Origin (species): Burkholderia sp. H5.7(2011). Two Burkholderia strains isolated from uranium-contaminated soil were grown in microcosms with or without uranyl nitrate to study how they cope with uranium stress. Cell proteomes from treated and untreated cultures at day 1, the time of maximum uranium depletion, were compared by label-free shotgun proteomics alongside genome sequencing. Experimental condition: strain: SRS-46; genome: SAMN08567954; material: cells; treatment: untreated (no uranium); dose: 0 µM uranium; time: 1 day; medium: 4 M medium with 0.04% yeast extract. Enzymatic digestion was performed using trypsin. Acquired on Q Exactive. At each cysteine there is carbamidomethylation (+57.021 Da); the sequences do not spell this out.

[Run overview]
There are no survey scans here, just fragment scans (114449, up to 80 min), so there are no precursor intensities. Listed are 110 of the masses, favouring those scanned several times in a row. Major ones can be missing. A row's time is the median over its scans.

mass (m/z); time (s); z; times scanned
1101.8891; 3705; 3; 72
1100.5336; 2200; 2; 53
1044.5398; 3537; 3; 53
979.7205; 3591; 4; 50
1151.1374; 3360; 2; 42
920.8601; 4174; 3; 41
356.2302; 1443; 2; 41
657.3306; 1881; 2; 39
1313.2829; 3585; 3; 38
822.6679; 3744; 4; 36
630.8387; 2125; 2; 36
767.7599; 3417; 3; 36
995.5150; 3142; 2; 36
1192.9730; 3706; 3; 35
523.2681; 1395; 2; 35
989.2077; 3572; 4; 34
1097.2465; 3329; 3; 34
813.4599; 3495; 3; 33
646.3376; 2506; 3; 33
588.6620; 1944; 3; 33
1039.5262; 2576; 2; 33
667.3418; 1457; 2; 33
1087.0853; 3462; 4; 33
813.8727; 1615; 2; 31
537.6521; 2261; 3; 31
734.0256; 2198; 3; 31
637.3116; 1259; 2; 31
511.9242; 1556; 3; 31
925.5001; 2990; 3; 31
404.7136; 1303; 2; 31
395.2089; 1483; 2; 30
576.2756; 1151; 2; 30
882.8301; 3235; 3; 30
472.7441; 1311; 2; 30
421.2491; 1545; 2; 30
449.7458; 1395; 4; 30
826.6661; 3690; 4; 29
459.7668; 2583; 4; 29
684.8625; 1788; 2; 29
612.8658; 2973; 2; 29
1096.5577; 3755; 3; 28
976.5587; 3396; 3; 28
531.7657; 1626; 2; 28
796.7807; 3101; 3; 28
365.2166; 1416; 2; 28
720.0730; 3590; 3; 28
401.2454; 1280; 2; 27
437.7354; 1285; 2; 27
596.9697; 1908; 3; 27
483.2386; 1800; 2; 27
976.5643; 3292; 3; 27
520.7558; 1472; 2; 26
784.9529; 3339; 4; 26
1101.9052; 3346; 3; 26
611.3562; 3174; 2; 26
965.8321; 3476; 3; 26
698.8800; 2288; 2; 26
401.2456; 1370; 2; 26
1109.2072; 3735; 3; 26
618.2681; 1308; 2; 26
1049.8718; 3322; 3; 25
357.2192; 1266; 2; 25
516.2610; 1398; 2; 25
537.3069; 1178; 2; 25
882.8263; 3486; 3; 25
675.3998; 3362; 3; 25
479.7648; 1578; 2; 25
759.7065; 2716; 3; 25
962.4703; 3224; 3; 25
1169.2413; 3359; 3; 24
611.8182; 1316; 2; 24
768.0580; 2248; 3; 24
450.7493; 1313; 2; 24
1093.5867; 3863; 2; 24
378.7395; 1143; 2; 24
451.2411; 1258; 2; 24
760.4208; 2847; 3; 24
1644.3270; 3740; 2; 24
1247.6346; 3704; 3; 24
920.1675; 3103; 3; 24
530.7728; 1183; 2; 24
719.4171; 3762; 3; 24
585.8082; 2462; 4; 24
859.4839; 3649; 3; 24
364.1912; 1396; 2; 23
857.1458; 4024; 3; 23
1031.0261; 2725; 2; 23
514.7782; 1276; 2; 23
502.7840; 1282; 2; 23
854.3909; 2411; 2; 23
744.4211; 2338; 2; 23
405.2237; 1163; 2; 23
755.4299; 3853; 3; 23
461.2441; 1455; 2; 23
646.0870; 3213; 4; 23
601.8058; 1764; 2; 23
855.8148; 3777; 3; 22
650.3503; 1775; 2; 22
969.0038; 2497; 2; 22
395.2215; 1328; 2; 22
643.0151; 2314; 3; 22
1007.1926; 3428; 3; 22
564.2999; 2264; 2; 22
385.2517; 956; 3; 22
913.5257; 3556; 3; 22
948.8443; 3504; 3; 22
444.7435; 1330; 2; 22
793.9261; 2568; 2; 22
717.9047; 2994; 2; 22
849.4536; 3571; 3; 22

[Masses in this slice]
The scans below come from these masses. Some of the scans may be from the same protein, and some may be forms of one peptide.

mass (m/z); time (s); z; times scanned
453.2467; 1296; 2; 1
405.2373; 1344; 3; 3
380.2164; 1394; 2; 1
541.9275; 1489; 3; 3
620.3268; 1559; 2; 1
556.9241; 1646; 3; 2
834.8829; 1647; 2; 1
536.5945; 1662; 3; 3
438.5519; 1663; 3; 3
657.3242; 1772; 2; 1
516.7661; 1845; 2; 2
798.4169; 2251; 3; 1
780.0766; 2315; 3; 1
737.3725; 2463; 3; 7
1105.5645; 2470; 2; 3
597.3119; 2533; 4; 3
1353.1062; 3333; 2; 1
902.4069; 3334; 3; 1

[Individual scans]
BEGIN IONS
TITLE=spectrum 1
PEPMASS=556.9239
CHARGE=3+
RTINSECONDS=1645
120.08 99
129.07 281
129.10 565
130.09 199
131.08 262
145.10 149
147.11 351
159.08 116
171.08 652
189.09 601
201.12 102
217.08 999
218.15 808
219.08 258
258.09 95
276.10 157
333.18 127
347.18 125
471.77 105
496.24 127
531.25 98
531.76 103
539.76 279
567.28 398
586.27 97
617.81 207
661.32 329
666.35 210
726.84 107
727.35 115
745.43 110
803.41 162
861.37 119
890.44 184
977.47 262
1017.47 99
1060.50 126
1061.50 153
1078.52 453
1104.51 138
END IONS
Rank 1: SDM[Oxidation]AGVTSTHVAYDAK
Posterior probability: 0.90
Protein: a variant or close relative of Branched chain amino acid ABC transporter substrate-binding protein (WJ33_35820, A0A103QW03, Burkholderia ubonensis)
Ions assigned:
147.11: y(1)
218.15: y(2)
333.18: y(3)
496.24: y(4)
567.28: y(5)
666.35: y(6)
803.41: y(7)
129.10: y(1)-H2O
130.09: y(1)-NH3
201.12: y(2)-NH3
276.10: M[Oxidation]AG internal

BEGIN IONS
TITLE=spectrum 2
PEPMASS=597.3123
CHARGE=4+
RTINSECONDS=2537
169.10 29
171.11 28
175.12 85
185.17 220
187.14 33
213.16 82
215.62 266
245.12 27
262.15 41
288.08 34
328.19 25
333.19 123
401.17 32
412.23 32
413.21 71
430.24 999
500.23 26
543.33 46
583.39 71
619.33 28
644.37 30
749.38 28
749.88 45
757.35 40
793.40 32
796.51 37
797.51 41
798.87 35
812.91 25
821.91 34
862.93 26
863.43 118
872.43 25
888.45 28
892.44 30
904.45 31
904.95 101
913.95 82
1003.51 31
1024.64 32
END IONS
Rank 1: LVDDGIKGMLGHFNSGTTIPASR
Posterior probability: 0.99
Protein: Branched chain amino acid ABC transporter substrate-binding protein (WJ33_35820, A0A103QW03, Burkholderia ubonensis)
Ions assigned:
175.12: y(1)
262.15: y(2)
333.19: y(3)
430.24: y(4)
215.62: y(4)(2+)
543.33: y(5)
644.37: y(6)
1003.51: y(10)
213.16: b(2)
328.19: b(3)
500.23: b(5)
749.38: b(14)(2+)
245.12: y(2)-NH3
412.23: y(4)-H2O
413.21: y(4)-NH3
862.93: b(17)-H2O(2+)
185.17: a(2)
169.10: PA internal
171.11: GI internal
288.08: DDG internal
401.17: DDGI internal
749.88: b(14)(2+) M+1

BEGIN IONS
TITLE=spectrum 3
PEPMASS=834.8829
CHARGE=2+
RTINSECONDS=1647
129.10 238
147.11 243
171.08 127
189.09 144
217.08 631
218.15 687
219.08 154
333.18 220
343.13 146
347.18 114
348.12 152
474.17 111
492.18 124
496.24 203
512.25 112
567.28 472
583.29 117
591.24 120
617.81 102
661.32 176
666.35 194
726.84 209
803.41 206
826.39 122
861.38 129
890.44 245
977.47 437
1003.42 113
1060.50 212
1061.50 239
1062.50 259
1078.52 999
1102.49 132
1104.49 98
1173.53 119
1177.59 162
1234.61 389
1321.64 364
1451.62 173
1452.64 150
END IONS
Same neutral mass as scan 1, in a different charge state and at about the same time. Shared peaks include scan 1's y(1), y(2), y(3), y(4), y(5), y(6) and y(7).
Rank 1: SDM[Oxidation]AGVTSTHVAYDAK
Posterior probability: 0.90
Protein: a variant or close relative of Branched chain amino acid ABC transporter substrate-binding protein (WJ33_35820, A0A103QW03, Burkholderia ubonensis)
Ions assigned:
147.11: y(1)
218.15: y(2)
333.18: y(3)
496.24: y(4)
567.28: y(5)
666.35: y(6)
803.41: y(7)
1003.42: b(10)
1102.49: b(11)
1173.53: b(12)
1451.62: b(14)
129.10: y(1)-H2O

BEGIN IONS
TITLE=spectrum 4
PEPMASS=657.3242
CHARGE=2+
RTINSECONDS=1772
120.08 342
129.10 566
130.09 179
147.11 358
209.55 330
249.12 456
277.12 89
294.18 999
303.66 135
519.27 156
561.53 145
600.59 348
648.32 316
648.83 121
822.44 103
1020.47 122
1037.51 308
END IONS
Rank 1: EFTNDKAVDFK
Posterior probability: 0.90
Protein: Branched chain amino acid ABC transporter substrate-binding protein (WJ33_35820, A0A103QW03, Burkholderia ubonensis)
Ions assigned:
147.11: y(1)
294.18: y(2)
822.44: y(7)
1037.51: y(9)
519.27: y(9)(2+)
277.12: b(2)
1020.47: b(9)
129.10: y(1)-H2O
130.09: y(1)-NH3
249.12: a(2)
648.32: precursor-H2O(2+)
120.08: Imm-F

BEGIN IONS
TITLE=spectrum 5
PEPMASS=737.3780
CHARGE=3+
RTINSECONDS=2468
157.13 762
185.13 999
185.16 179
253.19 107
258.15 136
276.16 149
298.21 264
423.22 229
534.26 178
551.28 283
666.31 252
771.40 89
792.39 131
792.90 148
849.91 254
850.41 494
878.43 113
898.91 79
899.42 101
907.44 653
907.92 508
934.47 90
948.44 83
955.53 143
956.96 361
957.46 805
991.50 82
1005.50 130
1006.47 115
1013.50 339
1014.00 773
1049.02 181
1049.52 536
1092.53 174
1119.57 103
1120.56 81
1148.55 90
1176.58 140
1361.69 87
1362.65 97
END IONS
Rank 1: IAIVDDRTAYGQGLADQFEK
Posterior probability: 0.99
Protein: Branched chain amino acid ABC transporter substrate-binding protein (WJ33_35820, A0A103QW03, Burkholderia ubonensis)
Ions assigned:
276.16: y(2)
423.22: y(3)
551.28: y(4)
666.31: y(5)
1092.53: y(10)
792.39: y(14)(2+)
849.91: y(15)(2+)
956.96: y(17)(2+)
1013.50: y(18)(2+)
1049.02: y(19)(2+)
185.13: b(2)
298.21: b(3)
955.53: b(9)
258.15: y(2)-H2O
534.26: y(4)-NH3
898.91: y(16)-NH3(2+)
948.44: y(17)-NH3(2+)
157.13: a(2)
792.90: y(14)(2+) M+1
850.41: y(15)(2+) M+1
899.42: y(16)-NH3(2+) M+1
957.46: y(17)(2+) M+1
1014.00: y(18)(2+) M+1

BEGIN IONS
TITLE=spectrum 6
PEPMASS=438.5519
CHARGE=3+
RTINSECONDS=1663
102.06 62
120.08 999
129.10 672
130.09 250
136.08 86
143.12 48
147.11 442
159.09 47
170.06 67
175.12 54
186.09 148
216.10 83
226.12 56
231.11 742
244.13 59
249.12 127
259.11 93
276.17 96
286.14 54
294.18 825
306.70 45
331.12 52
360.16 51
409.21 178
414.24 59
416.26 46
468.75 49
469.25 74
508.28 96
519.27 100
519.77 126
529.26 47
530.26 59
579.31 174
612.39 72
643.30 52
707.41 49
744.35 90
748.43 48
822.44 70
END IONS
The same neutral mass as scan 4, in a different charge state, but 2 min earlier. Shared peaks include that scan's y(1), y(2), y(7) and y(9)(2+).
Rank 1: EFTNDKAVDFK
Posterior probability: 0.99
Protein: Branched chain amino acid ABC transporter substrate-binding protein (WJ33_35820, A0A103QW03, Burkholderia ubonensis)
Ions assigned:
147.11: y(1)
294.18: y(2)
409.21: y(3)
508.28: y(4)
579.31: y(5)
707.41: y(6)
822.44: y(7)
468.75: y(8)(2+)
519.27: y(9)(2+)
129.10: y(1)-H2O
130.09: y(1)-NH3
276.17: y(2)-H2O
259.11: b(2)-H2O
360.16: b(3)-H2O
102.06: a(1)
249.12: a(2)
216.10: TN internal
244.13: DK internal
286.14: AVD internal
331.12: TND internal
414.24: DKAV internal
120.08: Imm-F
519.77: y(9)(2+) M+1

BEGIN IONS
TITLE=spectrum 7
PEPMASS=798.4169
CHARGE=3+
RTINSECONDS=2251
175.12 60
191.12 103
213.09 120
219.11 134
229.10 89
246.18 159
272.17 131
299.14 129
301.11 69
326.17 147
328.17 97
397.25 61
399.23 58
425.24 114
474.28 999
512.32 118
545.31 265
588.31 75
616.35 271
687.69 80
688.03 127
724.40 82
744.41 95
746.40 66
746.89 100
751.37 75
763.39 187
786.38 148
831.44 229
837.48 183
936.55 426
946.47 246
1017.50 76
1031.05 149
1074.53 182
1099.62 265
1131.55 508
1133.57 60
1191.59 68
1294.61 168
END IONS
Rank 1: LKAAQPDIVYYGGADSQAAPMVK
Posterior probability: 0.99
Protein: Branched chain amino acid ABC transporter substrate-binding protein (WJ33_35820, A0A103QW03, Burkholderia ubonensis)
Ions assigned:
246.18: y(2)
474.28: y(4)
545.31: y(5)
616.35: y(6)
744.41: y(7)
831.44: y(8)
946.47: y(9)
1017.50: y(10)
1074.53: y(11)
1131.55: y(12)
1294.61: y(13)
512.32: b(5)
724.40: b(7)
837.48: b(8)
936.55: b(9)
1099.62: b(10)
213.09: PD internal
229.10: PM internal
301.11: GGAD internal
326.17: PDI internal
328.17: PMV internal
399.23: KAAQ internal
425.24: PDIV internal
588.31: PDIVY internal
751.37: PDIVYY internal

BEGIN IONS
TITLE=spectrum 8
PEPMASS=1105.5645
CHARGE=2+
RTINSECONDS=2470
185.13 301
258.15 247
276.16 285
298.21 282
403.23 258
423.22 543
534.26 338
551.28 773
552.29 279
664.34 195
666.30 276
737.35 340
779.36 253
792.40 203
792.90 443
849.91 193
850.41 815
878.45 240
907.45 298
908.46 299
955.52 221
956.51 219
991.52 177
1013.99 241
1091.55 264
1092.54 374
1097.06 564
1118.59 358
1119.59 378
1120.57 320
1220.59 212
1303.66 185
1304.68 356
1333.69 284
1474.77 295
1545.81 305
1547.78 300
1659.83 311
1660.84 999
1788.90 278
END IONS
Same neutral mass as scan 5, at another charge and at about the same time. Recurring here: scan 5's b(9), y(2), y(3), y(4), y(5), y(10), y(14)(2+) and y(15)(2+).
Rank 1: IAIVDDRTAYGQGLADQFEK
Posterior probability: 0.99
Protein: Branched chain amino acid ABC transporter substrate-binding protein (WJ33_35820, A0A103QW03, Burkholderia ubonensis)
Ions assigned:
276.16: y(2)
423.22: y(3)
551.28: y(4)
666.30: y(5)
737.35: y(6)
907.45: y(8)
1092.54: y(10)
792.40: y(14)(2+)
849.91: y(15)(2+)
185.13: b(2)
298.21: b(3)
955.52: b(9)
1118.59: b(10)
1303.66: b(12)
1659.83: b(16)
258.15: y(2)-H2O
534.26: y(4)-NH3
1097.06: precursor-NH3(2+)
908.46: y(8) M+1
1119.59: b(10) M+1

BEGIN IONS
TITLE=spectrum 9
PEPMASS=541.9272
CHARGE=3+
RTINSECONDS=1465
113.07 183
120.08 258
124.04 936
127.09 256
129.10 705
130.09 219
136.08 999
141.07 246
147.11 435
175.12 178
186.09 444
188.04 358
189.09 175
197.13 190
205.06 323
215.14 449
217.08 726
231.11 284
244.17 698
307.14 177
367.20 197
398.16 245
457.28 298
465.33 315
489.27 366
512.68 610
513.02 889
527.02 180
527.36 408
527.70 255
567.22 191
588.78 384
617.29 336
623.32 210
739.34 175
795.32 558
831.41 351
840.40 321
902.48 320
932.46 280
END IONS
Rank 1: VGYAGPM[Oxidation]TGAQAHYGK
Posterior probability: 0.90
Protein: Branched chain amino acid ABC transporter substrate-binding protein (WJ33_35820, A0A103QW03, Burkholderia ubonensis)
Ions assigned:
147.11: y(1)
367.20: y(3)
831.41: y(8)
932.46: y(9)
588.78: y(11)(2+)
617.29: y(12)(2+)
130.09: y(1)-NH3
129.10: a(2)
136.08: Imm-Y

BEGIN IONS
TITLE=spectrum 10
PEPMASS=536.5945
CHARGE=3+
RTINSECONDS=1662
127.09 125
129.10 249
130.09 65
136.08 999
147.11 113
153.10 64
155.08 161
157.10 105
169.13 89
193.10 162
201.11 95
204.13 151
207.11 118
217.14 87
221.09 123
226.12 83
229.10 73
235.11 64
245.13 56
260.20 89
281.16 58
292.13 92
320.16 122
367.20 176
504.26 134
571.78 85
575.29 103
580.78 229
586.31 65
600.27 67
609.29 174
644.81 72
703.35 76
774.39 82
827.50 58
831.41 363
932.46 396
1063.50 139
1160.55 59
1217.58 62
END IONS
Relative to scan 9, this peptide measures about 16.00 Da lighter. The peaks in common include scan 9's y(1), y(3), y(8) and y(9). Shifted by that mass, divided by the ion's charge: that scan's y(11)(2+) to 580.78, y(12)(2+) to 609.29.
Rank 1: VGYAGPMTGAQAHYGK
Posterior probability: 0.99
Protein: Branched chain amino acid ABC transporter substrate-binding protein (WJ33_35820, A0A103QW03, Burkholderia ubonensis)
Ions assigned:
147.11: y(1)
204.13: y(2)
367.20: y(3)
504.26: y(4)
575.29: y(5)
703.35: y(6)
774.39: y(7)
831.41: y(8)
932.46: y(9)
1063.50: y(10)
1160.55: y(11)
580.78: y(11)(2+)
1217.58: y(12)
609.29: y(12)(2+)
644.81: y(13)(2+)
157.10: b(2)
320.16: b(3)
130.09: y(1)-NH3
571.78: y(11)-H2O(2+)
129.10: a(2)
127.09: GP-CO internal
155.08: GP internal
193.10: GY-CO internal
201.11: PM-CO internal
207.11: YA-CO internal
221.09: GY internal
226.12: AGP internal
229.10: PM internal
235.11: YA internal
292.13: GYA internal
136.08: Imm-Y

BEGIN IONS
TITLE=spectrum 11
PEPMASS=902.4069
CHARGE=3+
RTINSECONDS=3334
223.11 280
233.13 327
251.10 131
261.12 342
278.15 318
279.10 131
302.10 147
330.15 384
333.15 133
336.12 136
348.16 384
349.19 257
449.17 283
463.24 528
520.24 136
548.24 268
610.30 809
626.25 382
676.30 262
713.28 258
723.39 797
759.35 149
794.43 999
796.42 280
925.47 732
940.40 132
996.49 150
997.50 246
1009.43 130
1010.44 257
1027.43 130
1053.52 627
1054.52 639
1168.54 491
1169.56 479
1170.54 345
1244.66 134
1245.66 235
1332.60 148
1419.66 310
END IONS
Rank 1: FGEDVQTYSPYSYDGAMALFNAMK
Posterior probability: 0.99
Protein: Branched chain amino acid ABC transporter substrate-binding protein (WJ33_35820, A0A103QW03, Burkholderia ubonensis)
Ions assigned:
278.15: y(2)
349.19: y(3)
463.24: y(4)
610.30: y(5)
723.39: y(6)
794.43: y(7)
925.47: y(8)
996.49: y(9)
1053.52: y(10)
1168.54: y(11)
449.17: b(4)
548.24: b(5)
676.30: b(6)
940.40: b(8)
1027.43: b(9)
261.12: y(2)-NH3
759.35: b(7)-H2O
1009.43: b(9)-H2O
520.24: a(5)
223.11: YS-CO internal
251.10: YS internal
279.10: YD internal
302.10: GED internal
330.15: YSP-H2O internal
333.15: FNA internal
336.12: YDG internal
348.16: YSP internal
626.25: PYSYD internal
1054.52: y(10) M+1

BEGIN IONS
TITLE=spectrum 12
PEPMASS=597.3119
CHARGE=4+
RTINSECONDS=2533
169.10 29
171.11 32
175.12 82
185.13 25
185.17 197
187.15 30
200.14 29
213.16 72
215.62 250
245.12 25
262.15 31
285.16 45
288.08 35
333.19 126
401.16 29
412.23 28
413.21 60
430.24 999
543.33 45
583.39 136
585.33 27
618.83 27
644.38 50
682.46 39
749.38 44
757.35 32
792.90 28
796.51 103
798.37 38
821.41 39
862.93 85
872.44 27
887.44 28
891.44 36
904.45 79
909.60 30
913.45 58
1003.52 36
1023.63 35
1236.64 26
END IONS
Same precursor as scan 2 and at about the same time. Shared peaks include scan 2's b(14)(2+), y(1), y(2), y(3), y(4), y(4)(2+), y(5) and y(10).
Rank 1: LVDDGIKGMLGHFNSGTTIPASR
Posterior probability: 0.99
Protein: Branched chain amino acid ABC transporter substrate-binding protein (WJ33_35820, A0A103QW03, Burkholderia ubonensis)
Ions assigned:
175.12: y(1)
262.15: y(2)
333.19: y(3)
430.24: y(4)
215.62: y(4)(2+)
543.33: y(5)
1003.52: y(10)
213.16: b(2)
1236.64: b(12)
618.83: b(12)(2+)
749.38: b(14)(2+)
792.90: b(15)(2+)
821.41: b(16)(2+)
245.12: y(2)-NH3
412.23: y(4)-H2O
413.21: y(4)-NH3
862.93: b(17)-H2O(2+)
913.45: b(18)-H2O(2+)
185.17: a(2)
169.10: PA internal
288.08: DDG internal
Another precursor seems to contribute: AVNLNVPLVVR/2 at m/z 597.37, with b(2) 171.11, b(3) 285.16, y(5) 583.39, y(6) 682.46, y(7) 796.51, y(9) 1023.63

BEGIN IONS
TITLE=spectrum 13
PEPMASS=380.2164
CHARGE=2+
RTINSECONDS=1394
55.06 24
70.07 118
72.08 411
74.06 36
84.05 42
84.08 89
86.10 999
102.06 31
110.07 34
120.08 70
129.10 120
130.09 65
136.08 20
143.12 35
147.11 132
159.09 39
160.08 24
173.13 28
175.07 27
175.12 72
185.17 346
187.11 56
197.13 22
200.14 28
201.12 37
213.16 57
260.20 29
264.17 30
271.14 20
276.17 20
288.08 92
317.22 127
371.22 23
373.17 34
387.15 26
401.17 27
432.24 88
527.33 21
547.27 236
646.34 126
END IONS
Rank 1: LVDDGIK
Posterior probability: 0.99
Protein: Branched chain amino acid ABC transporter substrate-binding protein (WJ33_35820, A0A103QW03, Burkholderia ubonensis)
Ions assigned:
147.11: y(1)
260.20: y(2)
317.22: y(3)
432.24: y(4)
547.27: y(5)
646.34: y(6)
213.16: b(2)
129.10: y(1)-H2O
130.09: y(1)-NH3
185.17: a(2)
288.08: DDG internal
387.15: VDDG internal
401.17: DDGI internal
72.08: Imm-V
84.08: Imm-K-NH3
86.10: Imm-L/I

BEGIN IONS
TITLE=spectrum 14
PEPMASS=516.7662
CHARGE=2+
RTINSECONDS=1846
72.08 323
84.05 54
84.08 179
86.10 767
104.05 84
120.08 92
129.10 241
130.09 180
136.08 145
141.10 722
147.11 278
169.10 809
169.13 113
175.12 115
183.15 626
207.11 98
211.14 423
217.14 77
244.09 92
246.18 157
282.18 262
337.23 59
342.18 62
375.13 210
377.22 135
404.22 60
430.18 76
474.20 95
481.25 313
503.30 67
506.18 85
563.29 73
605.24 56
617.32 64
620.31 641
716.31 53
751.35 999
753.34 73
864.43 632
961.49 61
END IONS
Rank 1: APLMGGEMVK
Posterior probability: 0.99
Protein: Branched chain amino acid ABC transporter substrate-binding protein (WJ33_35820, A0A103QW03, Burkholderia ubonensis)
Ions assigned:
147.11: y(1)
246.18: y(2)
377.22: y(3)
563.29: y(5)
620.31: y(6)
751.35: y(7)
864.43: y(8)
961.49: y(9)
481.25: y(9)(2+)
169.10: b(2)
282.18: b(3)
129.10: y(1)-H2O
130.09: y(1)-NH3
141.10: a(2)
183.15: PL-CO internal
211.14: PL internal
244.09: GGE internal
342.18: PLM internal
375.13: MGGE internal
72.08: Imm-V
84.05: Imm-E-H2O
84.08: Imm-K-NH3
86.10: Imm-L/I
104.05: Imm-M

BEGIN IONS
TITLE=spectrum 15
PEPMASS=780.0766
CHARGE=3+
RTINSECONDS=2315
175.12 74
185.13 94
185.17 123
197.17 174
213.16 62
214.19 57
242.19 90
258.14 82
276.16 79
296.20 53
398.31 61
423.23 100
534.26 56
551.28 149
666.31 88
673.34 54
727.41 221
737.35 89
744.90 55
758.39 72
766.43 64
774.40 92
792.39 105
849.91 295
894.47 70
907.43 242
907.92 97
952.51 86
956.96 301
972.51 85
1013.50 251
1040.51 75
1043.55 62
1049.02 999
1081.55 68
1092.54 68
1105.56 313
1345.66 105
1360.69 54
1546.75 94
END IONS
Against scan 8, this peptide measures about 128.09 Da heavier. Shared peaks include scan 8's y(2), y(3), y(4), y(5), y(6), y(10), y(14)(2+) and y(15)(2+).
Rank 1: KIAIVDDRTAYGQGLADQFEK
Posterior probability: 0.99
Protein: Branched chain amino acid ABC transporter substrate-binding protein (WJ33_35820, A0A103QW03, Burkholderia ubonensis)
Ions assigned:
276.16: y(2)
423.23: y(3)
551.28: y(4)
666.31: y(5)
737.35: y(6)
1092.54: y(10)
792.39: y(14)(2+)
849.91: y(15)(2+)
956.96: y(17)(2+)
1013.50: y(18)(2+)
1049.02: y(19)(2+)
1105.56: y(20)(2+)
242.19: b(2)
744.90: b(14)(2+)
894.47: b(17)(2+)
258.14: y(2)-H2O
534.26: y(4)-NH3
1040.51: y(19)-NH3(2+)
296.20: b(3)-NH3
214.19: a(2)
774.40: precursor-NH3(3+)
185.13: IA internal
185.17: IV-CO internal
213.16: IV internal

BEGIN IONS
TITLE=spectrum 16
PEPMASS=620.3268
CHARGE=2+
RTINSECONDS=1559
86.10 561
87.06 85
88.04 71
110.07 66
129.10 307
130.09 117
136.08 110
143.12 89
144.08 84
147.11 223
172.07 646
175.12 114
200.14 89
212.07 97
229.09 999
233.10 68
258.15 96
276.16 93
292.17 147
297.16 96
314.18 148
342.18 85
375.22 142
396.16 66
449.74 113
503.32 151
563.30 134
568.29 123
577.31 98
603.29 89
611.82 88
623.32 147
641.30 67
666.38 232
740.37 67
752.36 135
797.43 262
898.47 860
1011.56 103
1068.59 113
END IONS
Rank 1: NGGITMYKVEK
Posterior probability: 0.99
Protein: Branched chain amino acid ABC transporter substrate-binding protein (WJ33_35820, A0A103QW03, Burkholderia ubonensis)
Ions assigned:
147.11: y(1)
276.16: y(2)
375.22: y(3)
503.32: y(4)
666.38: y(5)
797.43: y(6)
898.47: y(7)
449.74: y(7)(2+)
1011.56: y(8)
1068.59: y(9)
563.30: y(10)(2+)
172.07: b(2)
229.09: b(3)
342.18: b(4)
129.10: y(1)-H2O
130.09: y(1)-NH3
258.15: y(2)-H2O
212.07: b(3)-NH3
87.06: a(1)
144.08: a(2)
314.18: a(4)
611.82: precursor-NH3(2+)
233.10: TM internal
292.17: YK internal
396.16: TMY internal
86.10: Imm-L/I
136.08: Imm-Y

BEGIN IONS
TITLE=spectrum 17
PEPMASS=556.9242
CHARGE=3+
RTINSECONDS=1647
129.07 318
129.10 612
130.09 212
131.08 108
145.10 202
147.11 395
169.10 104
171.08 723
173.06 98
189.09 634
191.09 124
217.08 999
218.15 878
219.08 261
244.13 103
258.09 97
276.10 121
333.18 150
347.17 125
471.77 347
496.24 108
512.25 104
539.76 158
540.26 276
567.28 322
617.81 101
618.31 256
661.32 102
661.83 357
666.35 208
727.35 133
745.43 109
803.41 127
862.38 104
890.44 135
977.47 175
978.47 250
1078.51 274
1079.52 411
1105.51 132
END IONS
Same neutral mass as scan 3, in a different charge state and at about the same time. Recurring here: that scan's y(1), y(2), y(3), y(4), y(5), y(6) and y(7).
Rank 1: SDM[Oxidation]AGVTSTHVAYDAK
Posterior probability: 0.90
Protein: a variant or close relative of Branched chain amino acid ABC transporter substrate-binding protein (WJ33_35820, A0A103QW03, Burkholderia ubonensis)
Ions assigned:
147.11: y(1)
218.15: y(2)
333.18: y(3)
496.24: y(4)
567.28: y(5)
666.35: y(6)
803.41: y(7)
129.10: y(1)-H2O
130.09: y(1)-NH3
276.10: M[Oxidation]AG internal

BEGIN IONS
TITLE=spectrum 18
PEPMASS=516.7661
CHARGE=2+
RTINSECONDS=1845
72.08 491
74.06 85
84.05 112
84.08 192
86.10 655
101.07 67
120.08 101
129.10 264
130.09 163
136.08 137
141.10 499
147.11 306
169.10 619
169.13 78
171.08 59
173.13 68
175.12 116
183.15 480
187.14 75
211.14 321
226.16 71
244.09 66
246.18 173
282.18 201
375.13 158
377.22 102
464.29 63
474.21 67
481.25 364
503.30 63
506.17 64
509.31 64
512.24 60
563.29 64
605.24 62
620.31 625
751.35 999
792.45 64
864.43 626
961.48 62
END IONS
Same precursor as scan 14 and at about the same time. The peaks in common include scan 14's y(1), y(2), y(3), y(5), y(6), y(7), y(8) and y(9)(2+).
Rank 1: APLMGGEMVK
Posterior probability: 0.99
Protein: Branched chain amino acid ABC transporter substrate-binding protein (WJ33_35820, A0A103QW03, Burkholderia ubonensis)
Ions assigned:
147.11: y(1)
246.18: y(2)
377.22: y(3)
563.29: y(5)
620.31: y(6)
751.35: y(7)
864.43: y(8)
481.25: y(9)(2+)
169.10: b(2)
282.18: b(3)
129.10: y(1)-H2O
130.09: y(1)-NH3
141.10: a(2)
183.15: PL-CO internal
211.14: PL internal
244.09: GGE internal
375.13: MGGE internal
72.08: Imm-V
84.05: Imm-E-H2O
84.08: Imm-K-NH3
86.10: Imm-L/I

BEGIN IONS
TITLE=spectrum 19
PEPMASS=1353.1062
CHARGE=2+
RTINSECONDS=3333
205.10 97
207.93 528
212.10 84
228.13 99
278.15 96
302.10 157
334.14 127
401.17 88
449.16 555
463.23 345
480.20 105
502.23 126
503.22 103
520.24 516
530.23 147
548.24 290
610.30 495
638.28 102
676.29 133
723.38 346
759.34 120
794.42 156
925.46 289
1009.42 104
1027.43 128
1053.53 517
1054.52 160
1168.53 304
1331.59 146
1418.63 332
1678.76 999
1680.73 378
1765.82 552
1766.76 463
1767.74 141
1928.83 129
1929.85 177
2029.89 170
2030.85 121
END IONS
The same neutral mass as scan 11, at another charge and at about the same time. Shared peaks include scan 11's y(2), y(4), y(5), y(6), y(7), y(8), y(10) and y(11).
Rank 1: FGEDVQTYSPYSYDGAMALFNAMK
Posterior probability: 0.99
Protein: Branched chain amino acid ABC transporter substrate-binding protein (WJ33_35820, A0A103QW03, Burkholderia ubonensis)
Ions assigned:
278.15: y(2)
463.23: y(4)
610.30: y(5)
723.38: y(6)
794.42: y(7)
925.46: y(8)
1053.53: y(10)
1168.53: y(11)
1331.59: y(12)
1418.63: y(13)
1678.76: y(15)
1765.82: y(16)
1928.83: y(17)
2029.89: y(18)
205.10: b(2)
334.14: b(3)
449.16: b(4)
548.24: b(5)
676.29: b(6)
1027.43: b(9)
530.23: b(5)-H2O
759.34: b(7)-H2O
1009.42: b(9)-H2O
228.13: VQ internal
302.10: GED internal
401.17: GEDV internal
480.20: QTYS internal

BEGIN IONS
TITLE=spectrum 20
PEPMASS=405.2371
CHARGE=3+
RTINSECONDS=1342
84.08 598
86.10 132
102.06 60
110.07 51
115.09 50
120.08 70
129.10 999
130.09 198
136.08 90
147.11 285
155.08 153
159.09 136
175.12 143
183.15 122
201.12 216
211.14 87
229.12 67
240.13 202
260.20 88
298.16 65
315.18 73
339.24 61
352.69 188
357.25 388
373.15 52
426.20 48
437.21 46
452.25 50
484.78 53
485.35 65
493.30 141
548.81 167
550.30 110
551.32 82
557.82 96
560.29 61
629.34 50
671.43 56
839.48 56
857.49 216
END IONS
Rank 1: VEKGEWKPLK
Posterior probability: 0.99
Protein: Branched chain amino acid ABC transporter substrate-binding protein (WJ33_35820, A0A103QW03, Burkholderia ubonensis)
Ions assigned:
147.11: y(1)
260.20: y(2)
357.25: y(3)
671.43: y(5)
857.49: y(7)
493.30: y(8)(2+)
557.82: y(9)(2+)
229.12: b(2)
129.10: y(1)-H2O
130.09: y(1)-NH3
339.24: y(3)-H2O
839.48: y(7)-H2O
484.78: y(8)-NH3(2+)
548.81: y(9)-H2O(2+)
201.12: a(2)
183.15: PL-CO internal
211.14: PL internal
315.18: WK internal
373.15: GEW internal
84.08: Imm-K-NH3
86.10: Imm-L/I
102.06: Imm-E
159.09: Imm-W

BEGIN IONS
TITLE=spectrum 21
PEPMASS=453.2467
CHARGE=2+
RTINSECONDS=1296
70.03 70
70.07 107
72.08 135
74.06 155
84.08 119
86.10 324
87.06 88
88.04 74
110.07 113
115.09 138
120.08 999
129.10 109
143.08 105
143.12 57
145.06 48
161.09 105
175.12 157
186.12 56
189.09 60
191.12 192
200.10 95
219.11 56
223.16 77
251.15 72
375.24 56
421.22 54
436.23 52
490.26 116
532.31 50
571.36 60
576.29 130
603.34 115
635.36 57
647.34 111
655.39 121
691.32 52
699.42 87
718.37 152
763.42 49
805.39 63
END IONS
Rank 1: AAGATIVM[Oxidation]R
Posterior probability: 0.99
Protein: Branched chain amino acid ABC transporter substrate-binding protein (WJ33_35820, A0A103QW03, Burkholderia ubonensis)
Ions assigned:
175.12: y(1)
421.22: y(3)
635.36: y(5)
763.42: y(7)
143.08: b(2)
200.10: b(3)
571.36: y(5)-CH4SO
699.42: y(7)-CH4SO
115.09: a(2)
72.08: Imm-V
74.06: Imm-T
86.10: Imm-L/I
Another precursor seems to contribute: TSDIDTVR/2 at m/z 453.73, with b(2) 189.09, y(3) 375.24, y(4) 490.26, y(5) 603.34, y(6) 718.37

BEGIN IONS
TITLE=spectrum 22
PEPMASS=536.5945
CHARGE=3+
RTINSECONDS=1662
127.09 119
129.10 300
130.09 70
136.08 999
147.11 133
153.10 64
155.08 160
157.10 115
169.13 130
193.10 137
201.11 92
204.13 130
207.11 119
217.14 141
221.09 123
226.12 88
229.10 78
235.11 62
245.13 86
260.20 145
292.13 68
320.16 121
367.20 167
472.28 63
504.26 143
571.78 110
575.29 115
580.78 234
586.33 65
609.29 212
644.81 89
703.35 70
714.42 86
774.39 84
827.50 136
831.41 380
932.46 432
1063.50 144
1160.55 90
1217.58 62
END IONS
The same precursor as scan 10 and at about the same time. Recurring here: that scan's y(8), y(9), y(10), y(11), y(11)(2+), y(12), y(12)(2+) and y(13)(2+).
Rank 1: VGYAGPMTGAQAHYGK
Posterior probability: 0.99
Protein: Branched chain amino acid ABC transporter substrate-binding protein (WJ33_35820, A0A103QW03, Burkholderia ubonensis)
Ions assigned:
147.11: y(1)
204.13: y(2)
367.20: y(3)
504.26: y(4)
575.29: y(5)
703.35: y(6)
774.39: y(7)
831.41: y(8)
932.46: y(9)
1063.50: y(10)
1160.55: y(11)
580.78: y(11)(2+)
1217.58: y(12)
609.29: y(12)(2+)
644.81: y(13)(2+)
157.10: b(2)
320.16: b(3)
130.09: y(1)-NH3
571.78: y(11)-H2O(2+)
129.10: a(2)
127.09: GP-CO internal
155.08: GP internal
193.10: GY-CO internal
201.11: PM-CO internal
207.11: YA-CO internal
221.09: GY internal
226.12: AGP internal
229.10: PM internal
235.11: YA internal
292.13: GYA internal
136.08: Imm-Y

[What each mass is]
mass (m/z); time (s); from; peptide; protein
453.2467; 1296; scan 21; AAGATIVM[Oxidation]R; Branched chain amino acid ABC transporter substrate-binding protein (A0A103QW03)
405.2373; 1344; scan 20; VEKGEWKPLK; Branched chain amino acid ABC transporter substrate-binding protein (A0A103QW03)
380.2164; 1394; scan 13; LVDDGIK; Branched chain amino acid ABC transporter substrate-binding protein (A0A103QW03)
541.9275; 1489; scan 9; VGYAGPM[Oxidation]TGAQAHYGK; Branched chain amino acid ABC transporter substrate-binding protein (A0A103QW03)
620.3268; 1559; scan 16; NGGITMYKVEK; Branched chain amino acid ABC transporter substrate-binding protein (A0A103QW03)
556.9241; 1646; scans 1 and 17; SDM[Oxidation]AGVTSTHVAYDAK; a variant or close relative of Branched chain amino acid ABC transporter substrate-binding protein (A0A103QW03)
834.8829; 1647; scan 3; SDM[Oxidation]AGVTSTHVAYDAK; a variant or close relative of Branched chain amino acid ABC transporter substrate-binding protein (A0A103QW03)
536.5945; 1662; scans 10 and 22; VGYAGPMTGAQAHYGK; Branched chain amino acid ABC transporter substrate-binding protein (A0A103QW03)
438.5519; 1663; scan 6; EFTNDKAVDFK; Branched chain amino acid ABC transporter substrate-binding protein (A0A103QW03)
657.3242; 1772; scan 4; EFTNDKAVDFK; Branched chain amino acid ABC transporter substrate-binding protein (A0A103QW03)
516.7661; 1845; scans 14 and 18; APLMGGEMVK; Branched chain amino acid ABC transporter substrate-binding protein (A0A103QW03)
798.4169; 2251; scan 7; LKAAQPDIVYYGGADSQAAPMVK; Branched chain amino acid ABC transporter substrate-binding protein (A0A103QW03)
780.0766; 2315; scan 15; KIAIVDDRTAYGQGLADQFEK; Branched chain amino acid ABC transporter substrate-binding protein (A0A103QW03)
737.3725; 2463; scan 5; IAIVDDRTAYGQGLADQFEK; Branched chain amino acid ABC transporter substrate-binding protein (A0A103QW03)
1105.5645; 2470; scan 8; IAIVDDRTAYGQGLADQFEK; Branched chain amino acid ABC transporter substrate-binding protein (A0A103QW03)
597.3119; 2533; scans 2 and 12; LVDDGIKGMLGHFNSGTTIPASR; Branched chain amino acid ABC transporter substrate-binding protein (A0A103QW03)
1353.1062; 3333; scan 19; FGEDVQTYSPYSYDGAMALFNAMK; Branched chain amino acid ABC transporter substrate-binding protein (A0A103QW03)
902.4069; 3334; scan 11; FGEDVQTYSPYSYDGAMALFNAMK; Branched chain amino acid ABC transporter substrate-binding protein (A0A103QW03)

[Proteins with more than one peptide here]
- Scans 1, 2, 3, 4, 5, 6, 7, 8, 9, 10, 11, 12, 13, 14, 15, 16, 17, 18, 19, 20, 21 and 22: 13 peptides of Branched chain amino acid ABC transporter substrate-binding protein (WJ33_35820, A0A103QW03, Burkholderia ubonensis) or of its close relatives.